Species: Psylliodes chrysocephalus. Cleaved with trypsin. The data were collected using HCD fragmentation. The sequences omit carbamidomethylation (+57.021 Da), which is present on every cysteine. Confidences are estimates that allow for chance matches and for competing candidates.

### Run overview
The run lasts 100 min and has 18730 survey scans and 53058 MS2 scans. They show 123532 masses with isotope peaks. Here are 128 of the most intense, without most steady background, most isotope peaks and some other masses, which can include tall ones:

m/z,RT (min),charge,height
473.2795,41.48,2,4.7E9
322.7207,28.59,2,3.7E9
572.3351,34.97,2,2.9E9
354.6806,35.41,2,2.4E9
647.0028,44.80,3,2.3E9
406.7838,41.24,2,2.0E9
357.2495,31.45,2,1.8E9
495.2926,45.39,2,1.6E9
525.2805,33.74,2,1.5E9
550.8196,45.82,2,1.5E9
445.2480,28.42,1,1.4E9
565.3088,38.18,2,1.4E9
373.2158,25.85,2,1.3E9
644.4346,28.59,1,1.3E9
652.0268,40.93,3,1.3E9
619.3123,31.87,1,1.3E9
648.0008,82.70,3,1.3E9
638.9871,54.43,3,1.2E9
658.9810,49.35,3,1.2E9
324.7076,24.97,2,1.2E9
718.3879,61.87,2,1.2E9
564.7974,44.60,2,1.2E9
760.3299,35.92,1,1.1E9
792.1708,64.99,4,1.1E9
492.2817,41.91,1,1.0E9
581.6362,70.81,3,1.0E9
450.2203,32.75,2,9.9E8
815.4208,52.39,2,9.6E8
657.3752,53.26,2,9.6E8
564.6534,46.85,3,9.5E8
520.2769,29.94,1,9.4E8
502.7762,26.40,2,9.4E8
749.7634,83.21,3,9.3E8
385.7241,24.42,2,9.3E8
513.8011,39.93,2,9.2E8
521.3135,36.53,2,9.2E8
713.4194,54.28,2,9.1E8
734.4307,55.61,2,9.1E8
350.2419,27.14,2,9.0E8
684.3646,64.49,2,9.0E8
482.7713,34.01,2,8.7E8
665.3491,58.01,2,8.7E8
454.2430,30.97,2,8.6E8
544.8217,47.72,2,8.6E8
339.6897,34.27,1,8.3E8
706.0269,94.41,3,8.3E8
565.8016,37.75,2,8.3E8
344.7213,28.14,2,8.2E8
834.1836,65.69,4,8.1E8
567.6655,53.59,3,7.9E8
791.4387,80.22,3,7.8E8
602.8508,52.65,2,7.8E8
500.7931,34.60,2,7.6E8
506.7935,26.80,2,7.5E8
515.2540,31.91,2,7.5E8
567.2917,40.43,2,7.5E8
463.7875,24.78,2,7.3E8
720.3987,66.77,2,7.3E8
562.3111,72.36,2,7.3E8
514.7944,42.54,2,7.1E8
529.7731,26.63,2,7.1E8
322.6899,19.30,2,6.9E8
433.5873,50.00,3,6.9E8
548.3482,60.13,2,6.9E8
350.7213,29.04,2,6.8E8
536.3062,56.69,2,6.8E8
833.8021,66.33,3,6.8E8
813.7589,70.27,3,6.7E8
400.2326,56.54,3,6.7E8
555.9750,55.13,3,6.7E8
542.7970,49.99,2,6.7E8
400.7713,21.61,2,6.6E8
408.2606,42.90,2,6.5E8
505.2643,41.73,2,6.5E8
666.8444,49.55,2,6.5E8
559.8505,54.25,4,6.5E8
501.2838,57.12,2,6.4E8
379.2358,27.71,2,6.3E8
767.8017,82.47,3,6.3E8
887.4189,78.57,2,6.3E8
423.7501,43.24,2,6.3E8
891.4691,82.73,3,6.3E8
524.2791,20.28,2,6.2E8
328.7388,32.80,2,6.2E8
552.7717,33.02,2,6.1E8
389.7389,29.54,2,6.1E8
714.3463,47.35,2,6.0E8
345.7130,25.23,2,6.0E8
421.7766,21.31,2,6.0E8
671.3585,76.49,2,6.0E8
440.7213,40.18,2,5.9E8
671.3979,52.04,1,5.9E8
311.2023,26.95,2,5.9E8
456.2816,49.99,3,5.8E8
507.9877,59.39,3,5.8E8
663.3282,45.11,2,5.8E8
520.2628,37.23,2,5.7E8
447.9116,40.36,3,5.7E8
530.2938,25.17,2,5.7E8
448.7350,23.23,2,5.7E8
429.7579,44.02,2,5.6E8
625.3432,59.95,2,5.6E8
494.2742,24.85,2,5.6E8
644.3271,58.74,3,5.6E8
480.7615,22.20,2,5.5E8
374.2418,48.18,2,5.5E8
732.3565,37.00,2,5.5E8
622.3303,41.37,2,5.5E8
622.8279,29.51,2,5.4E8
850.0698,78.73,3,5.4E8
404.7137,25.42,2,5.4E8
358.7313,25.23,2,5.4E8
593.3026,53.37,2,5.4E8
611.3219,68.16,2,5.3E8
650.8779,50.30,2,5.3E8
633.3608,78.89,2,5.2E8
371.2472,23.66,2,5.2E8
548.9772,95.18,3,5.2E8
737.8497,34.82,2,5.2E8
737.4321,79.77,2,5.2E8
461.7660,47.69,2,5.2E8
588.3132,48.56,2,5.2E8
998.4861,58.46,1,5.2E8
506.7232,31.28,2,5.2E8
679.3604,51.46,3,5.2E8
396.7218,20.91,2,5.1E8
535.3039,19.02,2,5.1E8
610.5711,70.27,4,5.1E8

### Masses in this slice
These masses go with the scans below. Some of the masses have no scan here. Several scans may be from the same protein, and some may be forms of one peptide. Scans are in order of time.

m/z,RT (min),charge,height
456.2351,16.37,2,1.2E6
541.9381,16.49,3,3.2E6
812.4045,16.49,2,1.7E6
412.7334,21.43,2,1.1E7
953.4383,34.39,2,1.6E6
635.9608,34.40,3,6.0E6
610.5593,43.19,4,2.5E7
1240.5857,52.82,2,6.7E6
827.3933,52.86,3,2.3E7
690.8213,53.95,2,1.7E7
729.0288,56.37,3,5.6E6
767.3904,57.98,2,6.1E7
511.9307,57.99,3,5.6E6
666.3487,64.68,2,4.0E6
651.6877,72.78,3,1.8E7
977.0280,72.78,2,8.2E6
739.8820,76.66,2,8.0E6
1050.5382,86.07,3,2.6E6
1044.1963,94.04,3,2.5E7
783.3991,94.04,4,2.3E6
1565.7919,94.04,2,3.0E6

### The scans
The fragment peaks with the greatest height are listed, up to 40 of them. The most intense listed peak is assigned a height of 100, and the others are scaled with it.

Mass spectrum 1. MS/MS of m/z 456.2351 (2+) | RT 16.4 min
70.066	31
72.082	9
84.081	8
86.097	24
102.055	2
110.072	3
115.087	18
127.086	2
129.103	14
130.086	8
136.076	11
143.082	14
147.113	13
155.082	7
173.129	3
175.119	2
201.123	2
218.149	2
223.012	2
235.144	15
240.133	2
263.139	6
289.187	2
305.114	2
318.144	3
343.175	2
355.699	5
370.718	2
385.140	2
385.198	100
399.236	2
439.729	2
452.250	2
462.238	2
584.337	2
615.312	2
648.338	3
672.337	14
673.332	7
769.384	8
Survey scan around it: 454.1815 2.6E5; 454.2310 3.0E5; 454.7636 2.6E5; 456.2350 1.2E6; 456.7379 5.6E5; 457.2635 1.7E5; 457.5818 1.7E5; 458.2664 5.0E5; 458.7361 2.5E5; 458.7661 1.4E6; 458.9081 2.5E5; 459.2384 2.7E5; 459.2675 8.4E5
Hits:
- AAPGYYAAK (very strong, 99%)
Assigned peaks: 70.066 = P immonium, 84.081 = K-NH3 immonium, 115.087 = a2, 127.086 = internal-PG-CO, 129.103 = y1-H2O, 130.086 = y1-NH3, 136.076 = Y immonium, 143.082 = b2, 147.113 = y1, 155.082 = internal-PG, 201.123 = y2-NH3, 218.149 = y2, 240.133 = b3, 289.187 = y3, 318.144 = internal-PGY, 385.198 = y7^2, 452.250 = y4, 615.312 = y5, 672.337 = y6, 769.384 = y7

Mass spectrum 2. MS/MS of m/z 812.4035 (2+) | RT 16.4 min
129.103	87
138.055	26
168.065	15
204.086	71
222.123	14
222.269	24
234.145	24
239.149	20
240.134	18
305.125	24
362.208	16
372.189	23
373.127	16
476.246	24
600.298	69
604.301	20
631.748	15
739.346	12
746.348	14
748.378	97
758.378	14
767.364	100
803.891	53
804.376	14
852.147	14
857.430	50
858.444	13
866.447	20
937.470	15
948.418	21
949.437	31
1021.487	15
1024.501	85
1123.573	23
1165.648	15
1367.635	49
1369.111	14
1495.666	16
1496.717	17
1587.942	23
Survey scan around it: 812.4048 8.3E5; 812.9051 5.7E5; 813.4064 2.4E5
Hits:
- KQDEVSAVYQNQSK (very strong, 99%)
Assigned peaks: 129.103 = y1-H2O, 234.145 = y2, 239.149 = b2-H2O, 240.134 = b2-NH3, 362.208 = y3, 372.189 = b3, 476.246 = y4, 600.298 = b5, 604.301 = y5, 739.346 = b13^2, 758.378 = b7, 767.364 = y6, 803.891 = prec-NH3^2, 857.430 = b8, 866.447 = y7, 937.470 = y8, 1024.501 = y9, 1123.573 = y10, 1367.635 = y12

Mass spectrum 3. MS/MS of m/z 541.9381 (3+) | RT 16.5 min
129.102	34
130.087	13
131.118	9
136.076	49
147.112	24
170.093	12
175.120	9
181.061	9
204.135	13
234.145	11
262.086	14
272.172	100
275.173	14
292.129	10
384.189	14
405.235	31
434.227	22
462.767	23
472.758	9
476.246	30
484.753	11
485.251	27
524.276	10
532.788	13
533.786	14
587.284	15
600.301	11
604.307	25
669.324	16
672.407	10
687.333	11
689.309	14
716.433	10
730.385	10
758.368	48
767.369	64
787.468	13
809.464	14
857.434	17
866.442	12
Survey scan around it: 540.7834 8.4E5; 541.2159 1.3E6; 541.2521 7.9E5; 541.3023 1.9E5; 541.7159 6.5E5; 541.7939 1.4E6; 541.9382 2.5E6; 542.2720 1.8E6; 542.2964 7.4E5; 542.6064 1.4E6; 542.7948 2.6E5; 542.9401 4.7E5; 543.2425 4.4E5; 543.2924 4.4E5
The same neutral mass as scan 2, at another charge and at about the same time. Shared peaks include scan 2's b5, b7, b8, y2, y4, y5, y6 and y7.
Hits:
- KQDEVSAVYQNQSK (very strong, 99%)
Assigned peaks: 129.102 = y1-H2O, 130.087 = y1-NH3, 136.076 = Y immonium, 147.112 = y1, 234.145 = y2, 292.129 = internal-YQ, 384.189 = y6^2, 476.246 = y4, 587.284 = y5-NH3, 600.301 = b5, 604.307 = y5, 669.324 = b6-H2O, 687.333 = b6, 758.368 = b7, 767.369 = y6, 857.434 = b8, 866.442 = y7

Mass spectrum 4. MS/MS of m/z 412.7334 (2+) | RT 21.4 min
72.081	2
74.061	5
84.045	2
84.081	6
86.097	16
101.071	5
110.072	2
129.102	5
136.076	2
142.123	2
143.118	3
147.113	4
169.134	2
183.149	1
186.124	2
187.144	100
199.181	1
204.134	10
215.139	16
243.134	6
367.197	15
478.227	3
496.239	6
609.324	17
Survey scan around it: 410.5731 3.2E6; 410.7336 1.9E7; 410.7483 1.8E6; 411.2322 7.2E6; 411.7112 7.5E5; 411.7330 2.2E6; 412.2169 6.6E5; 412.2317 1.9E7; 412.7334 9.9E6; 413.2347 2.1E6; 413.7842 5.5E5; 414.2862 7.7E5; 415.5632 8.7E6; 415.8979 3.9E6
Hits:
- TIIEYGK as its M+1 isotope (very strong, 99%)
Assigned peaks: 74.061 = a1, 84.045 = E-H2O immonium, 84.081 = K-NH3 immonium, 86.097 = L/I immonium, 129.102 = y1-H2O, 136.076 = Y immonium, 147.113 = y1, 186.124 = y2-H2O, 187.144 = a2, 204.134 = y2, 215.139 = b2, 243.134 = internal-IE, 367.197 = y3, 478.227 = y4-H2O, 496.239 = y4, 609.324 = y5

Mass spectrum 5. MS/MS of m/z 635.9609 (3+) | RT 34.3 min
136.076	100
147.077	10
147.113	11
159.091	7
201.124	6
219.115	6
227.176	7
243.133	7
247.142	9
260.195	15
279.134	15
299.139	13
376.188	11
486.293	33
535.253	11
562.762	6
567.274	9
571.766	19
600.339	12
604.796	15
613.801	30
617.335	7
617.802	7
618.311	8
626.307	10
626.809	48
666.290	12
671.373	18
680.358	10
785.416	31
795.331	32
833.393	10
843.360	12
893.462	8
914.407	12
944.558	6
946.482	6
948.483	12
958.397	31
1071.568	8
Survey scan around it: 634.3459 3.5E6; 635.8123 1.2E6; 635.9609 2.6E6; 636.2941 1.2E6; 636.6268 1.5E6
Hits:
- KGYDAMEYYNANPELK (very strong, 99%)
Assigned peaks: 136.076 = Y immonium, 147.113 = y1, 243.133 = internal-EL, 260.195 = y2, 486.293 = y4, 535.253 = b5, 600.339 = y5, 666.290 = b6, 671.373 = y6, 785.416 = y7, 795.331 = b7, 948.483 = y8, 958.397 = b8
Likely also present: GHVCIIVNVASQCGYTK [z=3] - 567.274 = b5, 680.358 = b6, 893.462 = b8, 914.407 = y8

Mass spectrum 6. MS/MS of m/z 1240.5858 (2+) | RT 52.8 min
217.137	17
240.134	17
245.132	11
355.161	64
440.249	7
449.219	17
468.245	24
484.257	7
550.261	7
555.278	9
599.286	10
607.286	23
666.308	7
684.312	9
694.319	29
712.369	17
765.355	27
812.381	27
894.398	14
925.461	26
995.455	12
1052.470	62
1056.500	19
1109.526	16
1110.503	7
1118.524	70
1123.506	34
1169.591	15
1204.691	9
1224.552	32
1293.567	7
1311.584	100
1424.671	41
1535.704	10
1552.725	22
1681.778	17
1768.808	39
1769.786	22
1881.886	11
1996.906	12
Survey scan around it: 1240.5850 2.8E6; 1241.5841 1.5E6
Hits:
- IMPAADLSEQISTAGTEASGTGNMK (very strong, 99%)
Assigned peaks: 217.137 = a2, 240.134 = internal-PAA, 245.132 = b2, 355.161 = internal-PAAD, 449.219 = y4, 468.245 = internal-PAADL, 484.257 = b5, 550.261 = y5, 555.278 = internal-PAADLS, 599.286 = b6, 607.286 = y6, 694.319 = y7, 712.369 = b7, 765.355 = y8, 894.398 = y9, 995.455 = y10, 1052.470 = y11, 1056.500 = b10, 1109.526 = y23-H2O^2, 1118.524 = y23^2, 1123.506 = y12, 1169.591 = b11, 1224.552 = y13, 1293.567 = y14-H2O, 1311.584 = y14, 1424.671 = y15, 1535.704 = y16-NH3, 1552.725 = y16, 1681.778 = y17, 1768.808 = y18, 1881.886 = y19, 1996.906 = y20

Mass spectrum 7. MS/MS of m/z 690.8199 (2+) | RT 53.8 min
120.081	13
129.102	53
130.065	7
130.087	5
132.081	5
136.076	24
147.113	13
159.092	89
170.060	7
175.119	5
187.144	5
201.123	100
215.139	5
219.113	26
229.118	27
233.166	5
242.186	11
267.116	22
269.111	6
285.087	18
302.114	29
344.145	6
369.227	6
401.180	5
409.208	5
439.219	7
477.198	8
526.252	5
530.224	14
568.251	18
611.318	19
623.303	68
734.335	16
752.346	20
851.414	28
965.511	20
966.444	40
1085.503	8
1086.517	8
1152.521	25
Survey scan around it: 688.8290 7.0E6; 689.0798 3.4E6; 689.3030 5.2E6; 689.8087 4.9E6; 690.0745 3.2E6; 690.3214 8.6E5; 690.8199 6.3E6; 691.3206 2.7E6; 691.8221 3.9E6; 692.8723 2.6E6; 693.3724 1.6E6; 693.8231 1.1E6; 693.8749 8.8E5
Hits:
- DIWDVEPSYEK (very strong, 99%)
Assigned peaks: 129.102 = y1-H2O, 130.087 = y1-NH3, 136.076 = Y immonium, 147.113 = y1, 159.092 = W immonium, 201.123 = a2, 229.118 = b2, 302.114 = internal-WD, 344.145 = internal-DVE, 401.180 = internal-WDV, 439.219 = y3, 477.198 = internal-EPSY, 526.252 = y4, 530.224 = b4, 568.251 = y9-NH3^2, 623.303 = y5, 734.335 = y6-H2O, 752.346 = y6, 851.414 = y7, 966.444 = y8, 1152.521 = y9

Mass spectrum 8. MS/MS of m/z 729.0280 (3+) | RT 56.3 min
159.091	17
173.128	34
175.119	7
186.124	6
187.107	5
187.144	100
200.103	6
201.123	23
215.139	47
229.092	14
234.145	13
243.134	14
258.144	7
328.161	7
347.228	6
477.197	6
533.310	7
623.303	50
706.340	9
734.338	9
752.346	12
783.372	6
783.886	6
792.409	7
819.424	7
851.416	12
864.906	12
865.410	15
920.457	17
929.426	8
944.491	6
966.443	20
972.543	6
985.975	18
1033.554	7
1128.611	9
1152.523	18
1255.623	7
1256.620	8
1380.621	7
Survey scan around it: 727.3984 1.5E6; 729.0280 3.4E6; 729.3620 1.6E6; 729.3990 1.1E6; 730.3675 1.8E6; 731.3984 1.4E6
Against scan 7, this peptide measures about 804.44 Da heavier. The peaks in common include that scan's y5, y6, y7, y8 and y9. Moved by the same mass: scan 7's b2 to 1033.554 (b9 here).
Hits:
- TIIEYGKDIWDVEPSYEK (very strong, 99%)
Assigned peaks: 159.091 = W immonium, 186.124 = internal-GK, 187.144 = a2, 215.139 = b2, 243.134 = internal-IE, 258.144 = y2-H2O, 477.197 = internal-EPSY, 623.303 = y5, 734.338 = y6-H2O, 752.346 = y6, 783.372 = y13^2, 851.416 = y7, 864.906 = y14^2, 865.410 = b15-NH3^2, 929.426 = y15^2, 966.443 = y8, 985.975 = y16^2, 1033.554 = b9, 1152.523 = y9, 1380.621 = y11

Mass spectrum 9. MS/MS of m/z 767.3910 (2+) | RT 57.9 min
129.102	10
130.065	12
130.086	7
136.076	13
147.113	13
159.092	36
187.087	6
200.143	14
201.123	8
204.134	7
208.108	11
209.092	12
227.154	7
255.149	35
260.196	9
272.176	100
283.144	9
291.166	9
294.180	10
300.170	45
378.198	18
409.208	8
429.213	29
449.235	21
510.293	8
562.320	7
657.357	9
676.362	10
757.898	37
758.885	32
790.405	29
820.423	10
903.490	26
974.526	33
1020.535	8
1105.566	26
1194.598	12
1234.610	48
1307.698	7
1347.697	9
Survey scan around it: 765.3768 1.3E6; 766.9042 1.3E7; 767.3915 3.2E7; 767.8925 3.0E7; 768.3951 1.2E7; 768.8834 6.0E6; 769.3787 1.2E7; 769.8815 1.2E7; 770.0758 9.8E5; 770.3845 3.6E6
Hits:
- WLEMAINNIASSGK (very strong, 99%)
Assigned peaks: 129.102 = y1-H2O, 130.086 = y1-NH3, 147.113 = y1, 159.092 = W immonium, 204.134 = y2, 272.176 = a2, 291.166 = y3, 300.170 = b2, 378.198 = y4, 429.213 = b3, 449.235 = y5, 562.320 = y6, 676.362 = y7, 790.405 = y8, 903.490 = y9, 974.526 = y10, 1105.566 = y11, 1234.610 = y12, 1347.697 = y13
Likely also present: QPISSSLYFSYLK [z=2] - 260.196 = y2, 510.293 = y4, 657.357 = y5, 820.423 = y6, 1020.535 = y8, 1194.598 = y10

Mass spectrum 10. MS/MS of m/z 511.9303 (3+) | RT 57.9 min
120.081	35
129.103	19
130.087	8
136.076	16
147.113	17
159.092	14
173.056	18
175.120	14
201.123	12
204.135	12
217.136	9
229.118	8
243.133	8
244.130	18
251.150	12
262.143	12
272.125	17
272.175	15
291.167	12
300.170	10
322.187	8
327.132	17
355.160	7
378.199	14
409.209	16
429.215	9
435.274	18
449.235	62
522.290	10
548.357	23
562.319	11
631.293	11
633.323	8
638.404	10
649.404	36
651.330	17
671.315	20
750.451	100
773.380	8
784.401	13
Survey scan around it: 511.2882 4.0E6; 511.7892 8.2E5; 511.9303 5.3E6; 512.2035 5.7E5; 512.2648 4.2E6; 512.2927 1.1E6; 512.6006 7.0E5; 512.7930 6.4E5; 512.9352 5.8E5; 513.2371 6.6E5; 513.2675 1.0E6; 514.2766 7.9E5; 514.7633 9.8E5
The same neutral mass as scan 9, in a different charge state and at about the same time. Recurring here: scan 9's b2, b3, y1, y2, y3, y4, y5 and y6.
Hits:
- WLEMAINNIASSGK (very strong, 99%)
Assigned peaks: 129.103 = y1-H2O, 130.087 = y1-NH3, 147.113 = y1, 159.092 = W immonium, 204.135 = y2, 272.175 = a2, 291.167 = y3, 300.170 = b2, 378.199 = y4, 429.215 = b3, 449.235 = y5, 562.319 = y6, 631.293 = b5, 773.380 = y8-NH3

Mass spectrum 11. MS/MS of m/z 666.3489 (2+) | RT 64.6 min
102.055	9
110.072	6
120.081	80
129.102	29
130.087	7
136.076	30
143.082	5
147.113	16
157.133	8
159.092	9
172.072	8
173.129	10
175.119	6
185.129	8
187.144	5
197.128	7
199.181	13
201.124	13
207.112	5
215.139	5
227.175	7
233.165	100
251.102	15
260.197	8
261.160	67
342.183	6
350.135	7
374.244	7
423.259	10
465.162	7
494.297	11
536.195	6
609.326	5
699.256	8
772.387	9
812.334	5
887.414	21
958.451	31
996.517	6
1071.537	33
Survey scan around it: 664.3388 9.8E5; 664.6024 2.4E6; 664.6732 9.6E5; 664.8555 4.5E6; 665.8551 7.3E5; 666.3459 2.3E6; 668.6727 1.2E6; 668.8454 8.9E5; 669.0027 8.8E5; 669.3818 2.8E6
Hits:
- FLLADYDAYIK (very strong, 99%)
Assigned peaks: 120.081 = F immonium, 129.102 = y1-H2O, 130.087 = y1-NH3, 136.076 = Y immonium, 147.113 = y1, 157.133 = internal-LA-CO, 185.129 = internal-LA, 199.181 = internal-LL-CO, 227.175 = internal-LL, 233.165 = a2, 260.197 = y2, 261.160 = b2, 350.135 = internal-ADY, 374.244 = b3, 423.259 = y3, 465.162 = internal-ADYD, 494.297 = y4, 609.326 = y5, 772.387 = y6, 887.414 = y7, 958.451 = y8, 1071.537 = y9

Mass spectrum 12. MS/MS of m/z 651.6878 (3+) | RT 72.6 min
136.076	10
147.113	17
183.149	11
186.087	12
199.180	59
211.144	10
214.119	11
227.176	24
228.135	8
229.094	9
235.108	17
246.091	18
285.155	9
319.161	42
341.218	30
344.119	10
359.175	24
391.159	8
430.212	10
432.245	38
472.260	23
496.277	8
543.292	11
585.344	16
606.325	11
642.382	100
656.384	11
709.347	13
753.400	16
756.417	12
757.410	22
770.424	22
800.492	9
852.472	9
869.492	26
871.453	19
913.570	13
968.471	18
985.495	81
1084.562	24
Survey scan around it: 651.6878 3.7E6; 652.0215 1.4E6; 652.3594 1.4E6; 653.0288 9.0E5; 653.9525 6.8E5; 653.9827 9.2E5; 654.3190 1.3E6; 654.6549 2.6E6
Hits:
- LINMIANVVNNDPIIGDK (very strong, 99%)
Assigned peaks: 147.113 = y1, 183.149 = internal-PI-CO, 186.087 = internal-AN, 199.180 = a2, 211.144 = internal-PI, 214.119 = internal-NV, 227.176 = b2, 228.135 = internal-IN, 229.094 = internal-NN, 246.091 = internal-NM, 285.155 = internal-ANV, 319.161 = y3, 341.218 = b3, 344.119 = internal-NND, 359.175 = internal-INM, 430.212 = internal-NMIA, 432.245 = y4, 472.260 = b4, 496.277 = internal-PIIGD, 585.344 = b5, 642.382 = y6, 656.384 = b6, 753.400 = b7-NH3, 757.410 = y7, 770.424 = b7, 852.472 = b8-NH3, 869.492 = b8, 871.453 = y8, 968.471 = y9-NH3, 985.495 = y9, 1084.562 = y10

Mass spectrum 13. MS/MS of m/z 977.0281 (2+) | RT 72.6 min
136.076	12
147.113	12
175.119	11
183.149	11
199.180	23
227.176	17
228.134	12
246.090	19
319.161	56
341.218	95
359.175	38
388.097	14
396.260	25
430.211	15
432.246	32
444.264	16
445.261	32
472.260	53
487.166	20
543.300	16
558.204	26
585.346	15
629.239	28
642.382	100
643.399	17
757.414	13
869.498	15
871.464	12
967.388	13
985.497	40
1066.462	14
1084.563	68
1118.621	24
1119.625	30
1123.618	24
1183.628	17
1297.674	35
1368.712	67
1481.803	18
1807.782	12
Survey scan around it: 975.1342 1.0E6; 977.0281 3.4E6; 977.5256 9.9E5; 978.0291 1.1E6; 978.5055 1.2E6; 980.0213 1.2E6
Same neutral mass as scan 12, in a different charge state and at about the same time. The peaks in common include that scan's b8, y1, y3, y4, y6, y7, y9 and y10.
Hits:
- LINMIANVVNNDPIIGDK (very strong, 99%)
Assigned peaks: 147.113 = y1, 199.180 = a2, 227.176 = b2, 228.134 = internal-IN, 246.090 = internal-NM, 319.161 = y3, 341.218 = b3, 359.175 = internal-INM, 430.211 = internal-NMIA, 432.246 = y4, 444.264 = a4, 472.260 = b4, 585.346 = b5, 642.382 = y6, 757.414 = y7, 869.498 = b8, 985.497 = y9, 1084.563 = y10, 1183.628 = y11, 1297.674 = y12, 1368.712 = y13, 1481.803 = y14

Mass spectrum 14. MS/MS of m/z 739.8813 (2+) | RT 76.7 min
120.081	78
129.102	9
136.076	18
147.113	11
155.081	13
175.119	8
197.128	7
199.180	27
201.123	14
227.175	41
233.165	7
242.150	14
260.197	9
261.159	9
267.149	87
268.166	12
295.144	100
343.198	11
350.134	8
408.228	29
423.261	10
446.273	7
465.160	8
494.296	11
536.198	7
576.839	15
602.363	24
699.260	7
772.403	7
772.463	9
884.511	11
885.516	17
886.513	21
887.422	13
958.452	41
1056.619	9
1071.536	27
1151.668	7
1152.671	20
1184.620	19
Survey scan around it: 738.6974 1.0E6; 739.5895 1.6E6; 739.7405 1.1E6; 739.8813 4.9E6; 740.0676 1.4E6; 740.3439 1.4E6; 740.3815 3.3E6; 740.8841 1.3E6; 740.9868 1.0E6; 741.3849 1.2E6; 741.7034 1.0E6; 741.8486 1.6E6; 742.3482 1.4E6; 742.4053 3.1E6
Against scan 11, this peptide measures about 147.06 Da heavier. The peaks in common include scan 11's y1, y2, y3, y4, y7, y8 and y9. Shifted by that mass: scan 11's b2 to 408.228 (b3 here).
Hits:
- FFLLADYDAYIK (very strong, 99%)
Assigned peaks: 120.081 = F immonium, 129.102 = y1-H2O, 136.076 = Y immonium, 147.113 = y1, 199.180 = internal-LL-CO, 227.175 = internal-LL, 233.165 = internal-FL-CO, 260.197 = y2, 261.159 = internal-FL, 267.149 = a2, 295.144 = b2, 350.134 = internal-ADY, 408.228 = b3, 423.261 = y3, 465.160 = internal-ADYD, 494.296 = y4, 887.422 = y7, 958.452 = y8, 1071.536 = y9, 1184.620 = y10

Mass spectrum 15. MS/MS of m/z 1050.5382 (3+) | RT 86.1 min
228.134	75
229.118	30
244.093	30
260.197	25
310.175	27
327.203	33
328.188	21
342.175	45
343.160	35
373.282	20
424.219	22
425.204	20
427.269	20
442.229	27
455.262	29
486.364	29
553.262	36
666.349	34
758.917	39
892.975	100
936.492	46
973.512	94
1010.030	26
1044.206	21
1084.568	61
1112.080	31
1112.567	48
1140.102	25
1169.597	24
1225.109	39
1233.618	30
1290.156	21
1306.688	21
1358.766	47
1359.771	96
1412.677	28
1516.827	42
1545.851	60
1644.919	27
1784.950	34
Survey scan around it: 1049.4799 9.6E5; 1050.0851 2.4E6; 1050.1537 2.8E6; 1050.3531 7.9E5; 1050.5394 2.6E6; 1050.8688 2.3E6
Hits:
- QVVDQIQN[+0.9840]GFFSPGNPDEFKDLADILLK as its M+1 isotope (strong, 90%)
Assigned peaks: 228.134 = b2, 229.118 = internal-DL, 244.093 = internal-DQ, 260.197 = y2, 310.175 = b3-NH3, 327.203 = b3, 343.160 = internal-VDQ, 373.282 = y3, 424.219 = b4-H2O, 425.204 = b4-NH3, 442.229 = b4, 486.364 = y4, 553.262 = b5-NH3, 666.349 = b6-NH3, 758.917 = y13^2, 892.975 = y16^2, 936.492 = y17^2, 1010.030 = y18^2, 1044.206 = prec-H2O^3, 1112.080 = y20^2, 1169.597 = y21^2, 1225.109 = y22-NH3^2, 1233.618 = y22^2, 1290.156 = y23^2, 1516.827 = y13, 1784.950 = y16

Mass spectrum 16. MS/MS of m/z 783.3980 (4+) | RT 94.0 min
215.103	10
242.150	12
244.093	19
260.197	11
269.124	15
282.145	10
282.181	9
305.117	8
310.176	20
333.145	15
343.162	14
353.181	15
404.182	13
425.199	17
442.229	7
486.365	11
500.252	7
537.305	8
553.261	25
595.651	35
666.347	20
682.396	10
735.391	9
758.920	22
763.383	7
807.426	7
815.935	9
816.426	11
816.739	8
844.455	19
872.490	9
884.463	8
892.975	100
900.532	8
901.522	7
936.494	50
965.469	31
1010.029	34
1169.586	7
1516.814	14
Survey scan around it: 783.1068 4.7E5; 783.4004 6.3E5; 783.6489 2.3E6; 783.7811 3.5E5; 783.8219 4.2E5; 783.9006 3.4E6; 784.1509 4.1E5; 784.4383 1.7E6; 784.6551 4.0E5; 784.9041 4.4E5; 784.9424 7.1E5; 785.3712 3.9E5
Hits:
- [-17.0265]-QVVDQIQNGFFSPGNPDEFKDLADILLK (very strong, 99%)
Assigned peaks: 215.103 = internal-VD, 242.150 = internal-QI, 244.093 = internal-DQ, 260.197 = y2, 269.124 = internal-PGN, 282.181 = a3, 310.176 = b3, 343.162 = internal-VDQ, 425.199 = b4, 442.229 = internal-VVDQ, 486.365 = y4, 553.261 = b5, 595.651 = y16^3, 666.347 = b6, 758.920 = y13^2, 807.426 = y14-NH3^2, 815.935 = y14^2, 844.455 = y15^2, 884.463 = y16-NH3^2, 892.975 = y16^2, 900.532 = y8, 936.494 = y17^2, 965.469 = b9, 1010.029 = y18^2, 1516.814 = y13

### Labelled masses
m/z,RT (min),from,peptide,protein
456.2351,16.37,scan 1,AAPGYYAAK,"Alpha-1,4 glucan phosphorylase (A0A9P0CIF6)"
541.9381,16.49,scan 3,KQDEVSAVYQNQSK,"Alpha-1,4 glucan phosphorylase (A0A9P0CIF6)"
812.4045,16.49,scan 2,KQDEVSAVYQNQSK,"Alpha-1,4 glucan phosphorylase (A0A9P0CIF6)"
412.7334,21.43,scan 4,TIIEYGK as its M+1 isotope,"Alpha-1,4 glucan phosphorylase (A0A9P0CIF6)"
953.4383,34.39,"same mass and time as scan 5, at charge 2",KGYDAMEYYNANPELK,"Alpha-1,4 glucan phosphorylase (A0A9P0CIF6)"
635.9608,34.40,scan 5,KGYDAMEYYNANPELK,"Alpha-1,4 glucan phosphorylase (A0A9P0CIF6)"
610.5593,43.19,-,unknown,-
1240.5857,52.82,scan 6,IMPAADLSEQISTAGTEASGTGNMK,"Alpha-1,4 glucan phosphorylase (A0A9P0CIF6)"
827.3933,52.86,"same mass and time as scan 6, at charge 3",IMPAADLSEQISTAGTEASGTGNMK,"Alpha-1,4 glucan phosphorylase (A0A9P0CIF6)"
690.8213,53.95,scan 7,DIWDVEPSYEK,"Alpha-1,4 glucan phosphorylase (A0A9P0CIF6)"
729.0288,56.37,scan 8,TIIEYGKDIWDVEPSYEK,"Alpha-1,4 glucan phosphorylase (A0A9P0CIF6)"
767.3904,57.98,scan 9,WLEMAINNIASSGK,"Alpha-1,4 glucan phosphorylase (A0A9P0CIF6)"
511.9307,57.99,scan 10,WLEMAINNIASSGK,"Alpha-1,4 glucan phosphorylase (A0A9P0CIF6)"
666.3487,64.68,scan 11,FLLADYDAYIK,"Alpha-1,4 glucan phosphorylase (A0A9P0CIF6)"
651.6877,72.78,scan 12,LINMIANVVNNDPIIGDK,"Alpha-1,4 glucan phosphorylase (A0A9P0CIF6)"
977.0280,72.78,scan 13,LINMIANVVNNDPIIGDK,"Alpha-1,4 glucan phosphorylase (A0A9P0CIF6)"
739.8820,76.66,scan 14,FFLLADYDAYIK,"Alpha-1,4 glucan phosphorylase (A0A9P0CIF6)"
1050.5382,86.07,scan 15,QVVDQIQN[+0.9840]GFFSPGNPDEFKDLADILLK as its M+1 isotope,"Alpha-1,4 glucan phosphorylase (A0A9P0CIF6)"
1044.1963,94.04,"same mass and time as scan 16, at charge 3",[-17.0265]-QVVDQIQNGFFSPGNPDEFKDLADILLK,"Alpha-1,4 glucan phosphorylase (A0A9P0CIF6)"
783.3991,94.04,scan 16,[-17.0265]-QVVDQIQNGFFSPGNPDEFKDLADILLK,"Alpha-1,4 glucan phosphorylase (A0A9P0CIF6)"
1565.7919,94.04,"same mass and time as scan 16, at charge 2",[-17.0265]-QVVDQIQNGFFSPGNPDEFKDLADILLK,"Alpha-1,4 glucan phosphorylase (A0A9P0CIF6)"

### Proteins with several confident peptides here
- Scans 1, 2, 3, 4, 5, 6, 7, 8, 9, 10, 11, 12, 13, 14, 15 and 16: 12 peptides of Alpha-1,4 glucan phosphorylase (PSYICH_LOCUS817, A0A9P0CIF6). These scans cover residues 610-618, 623-640, 657-681, 725-768, 772-811 and 817-834 of its 847 residues.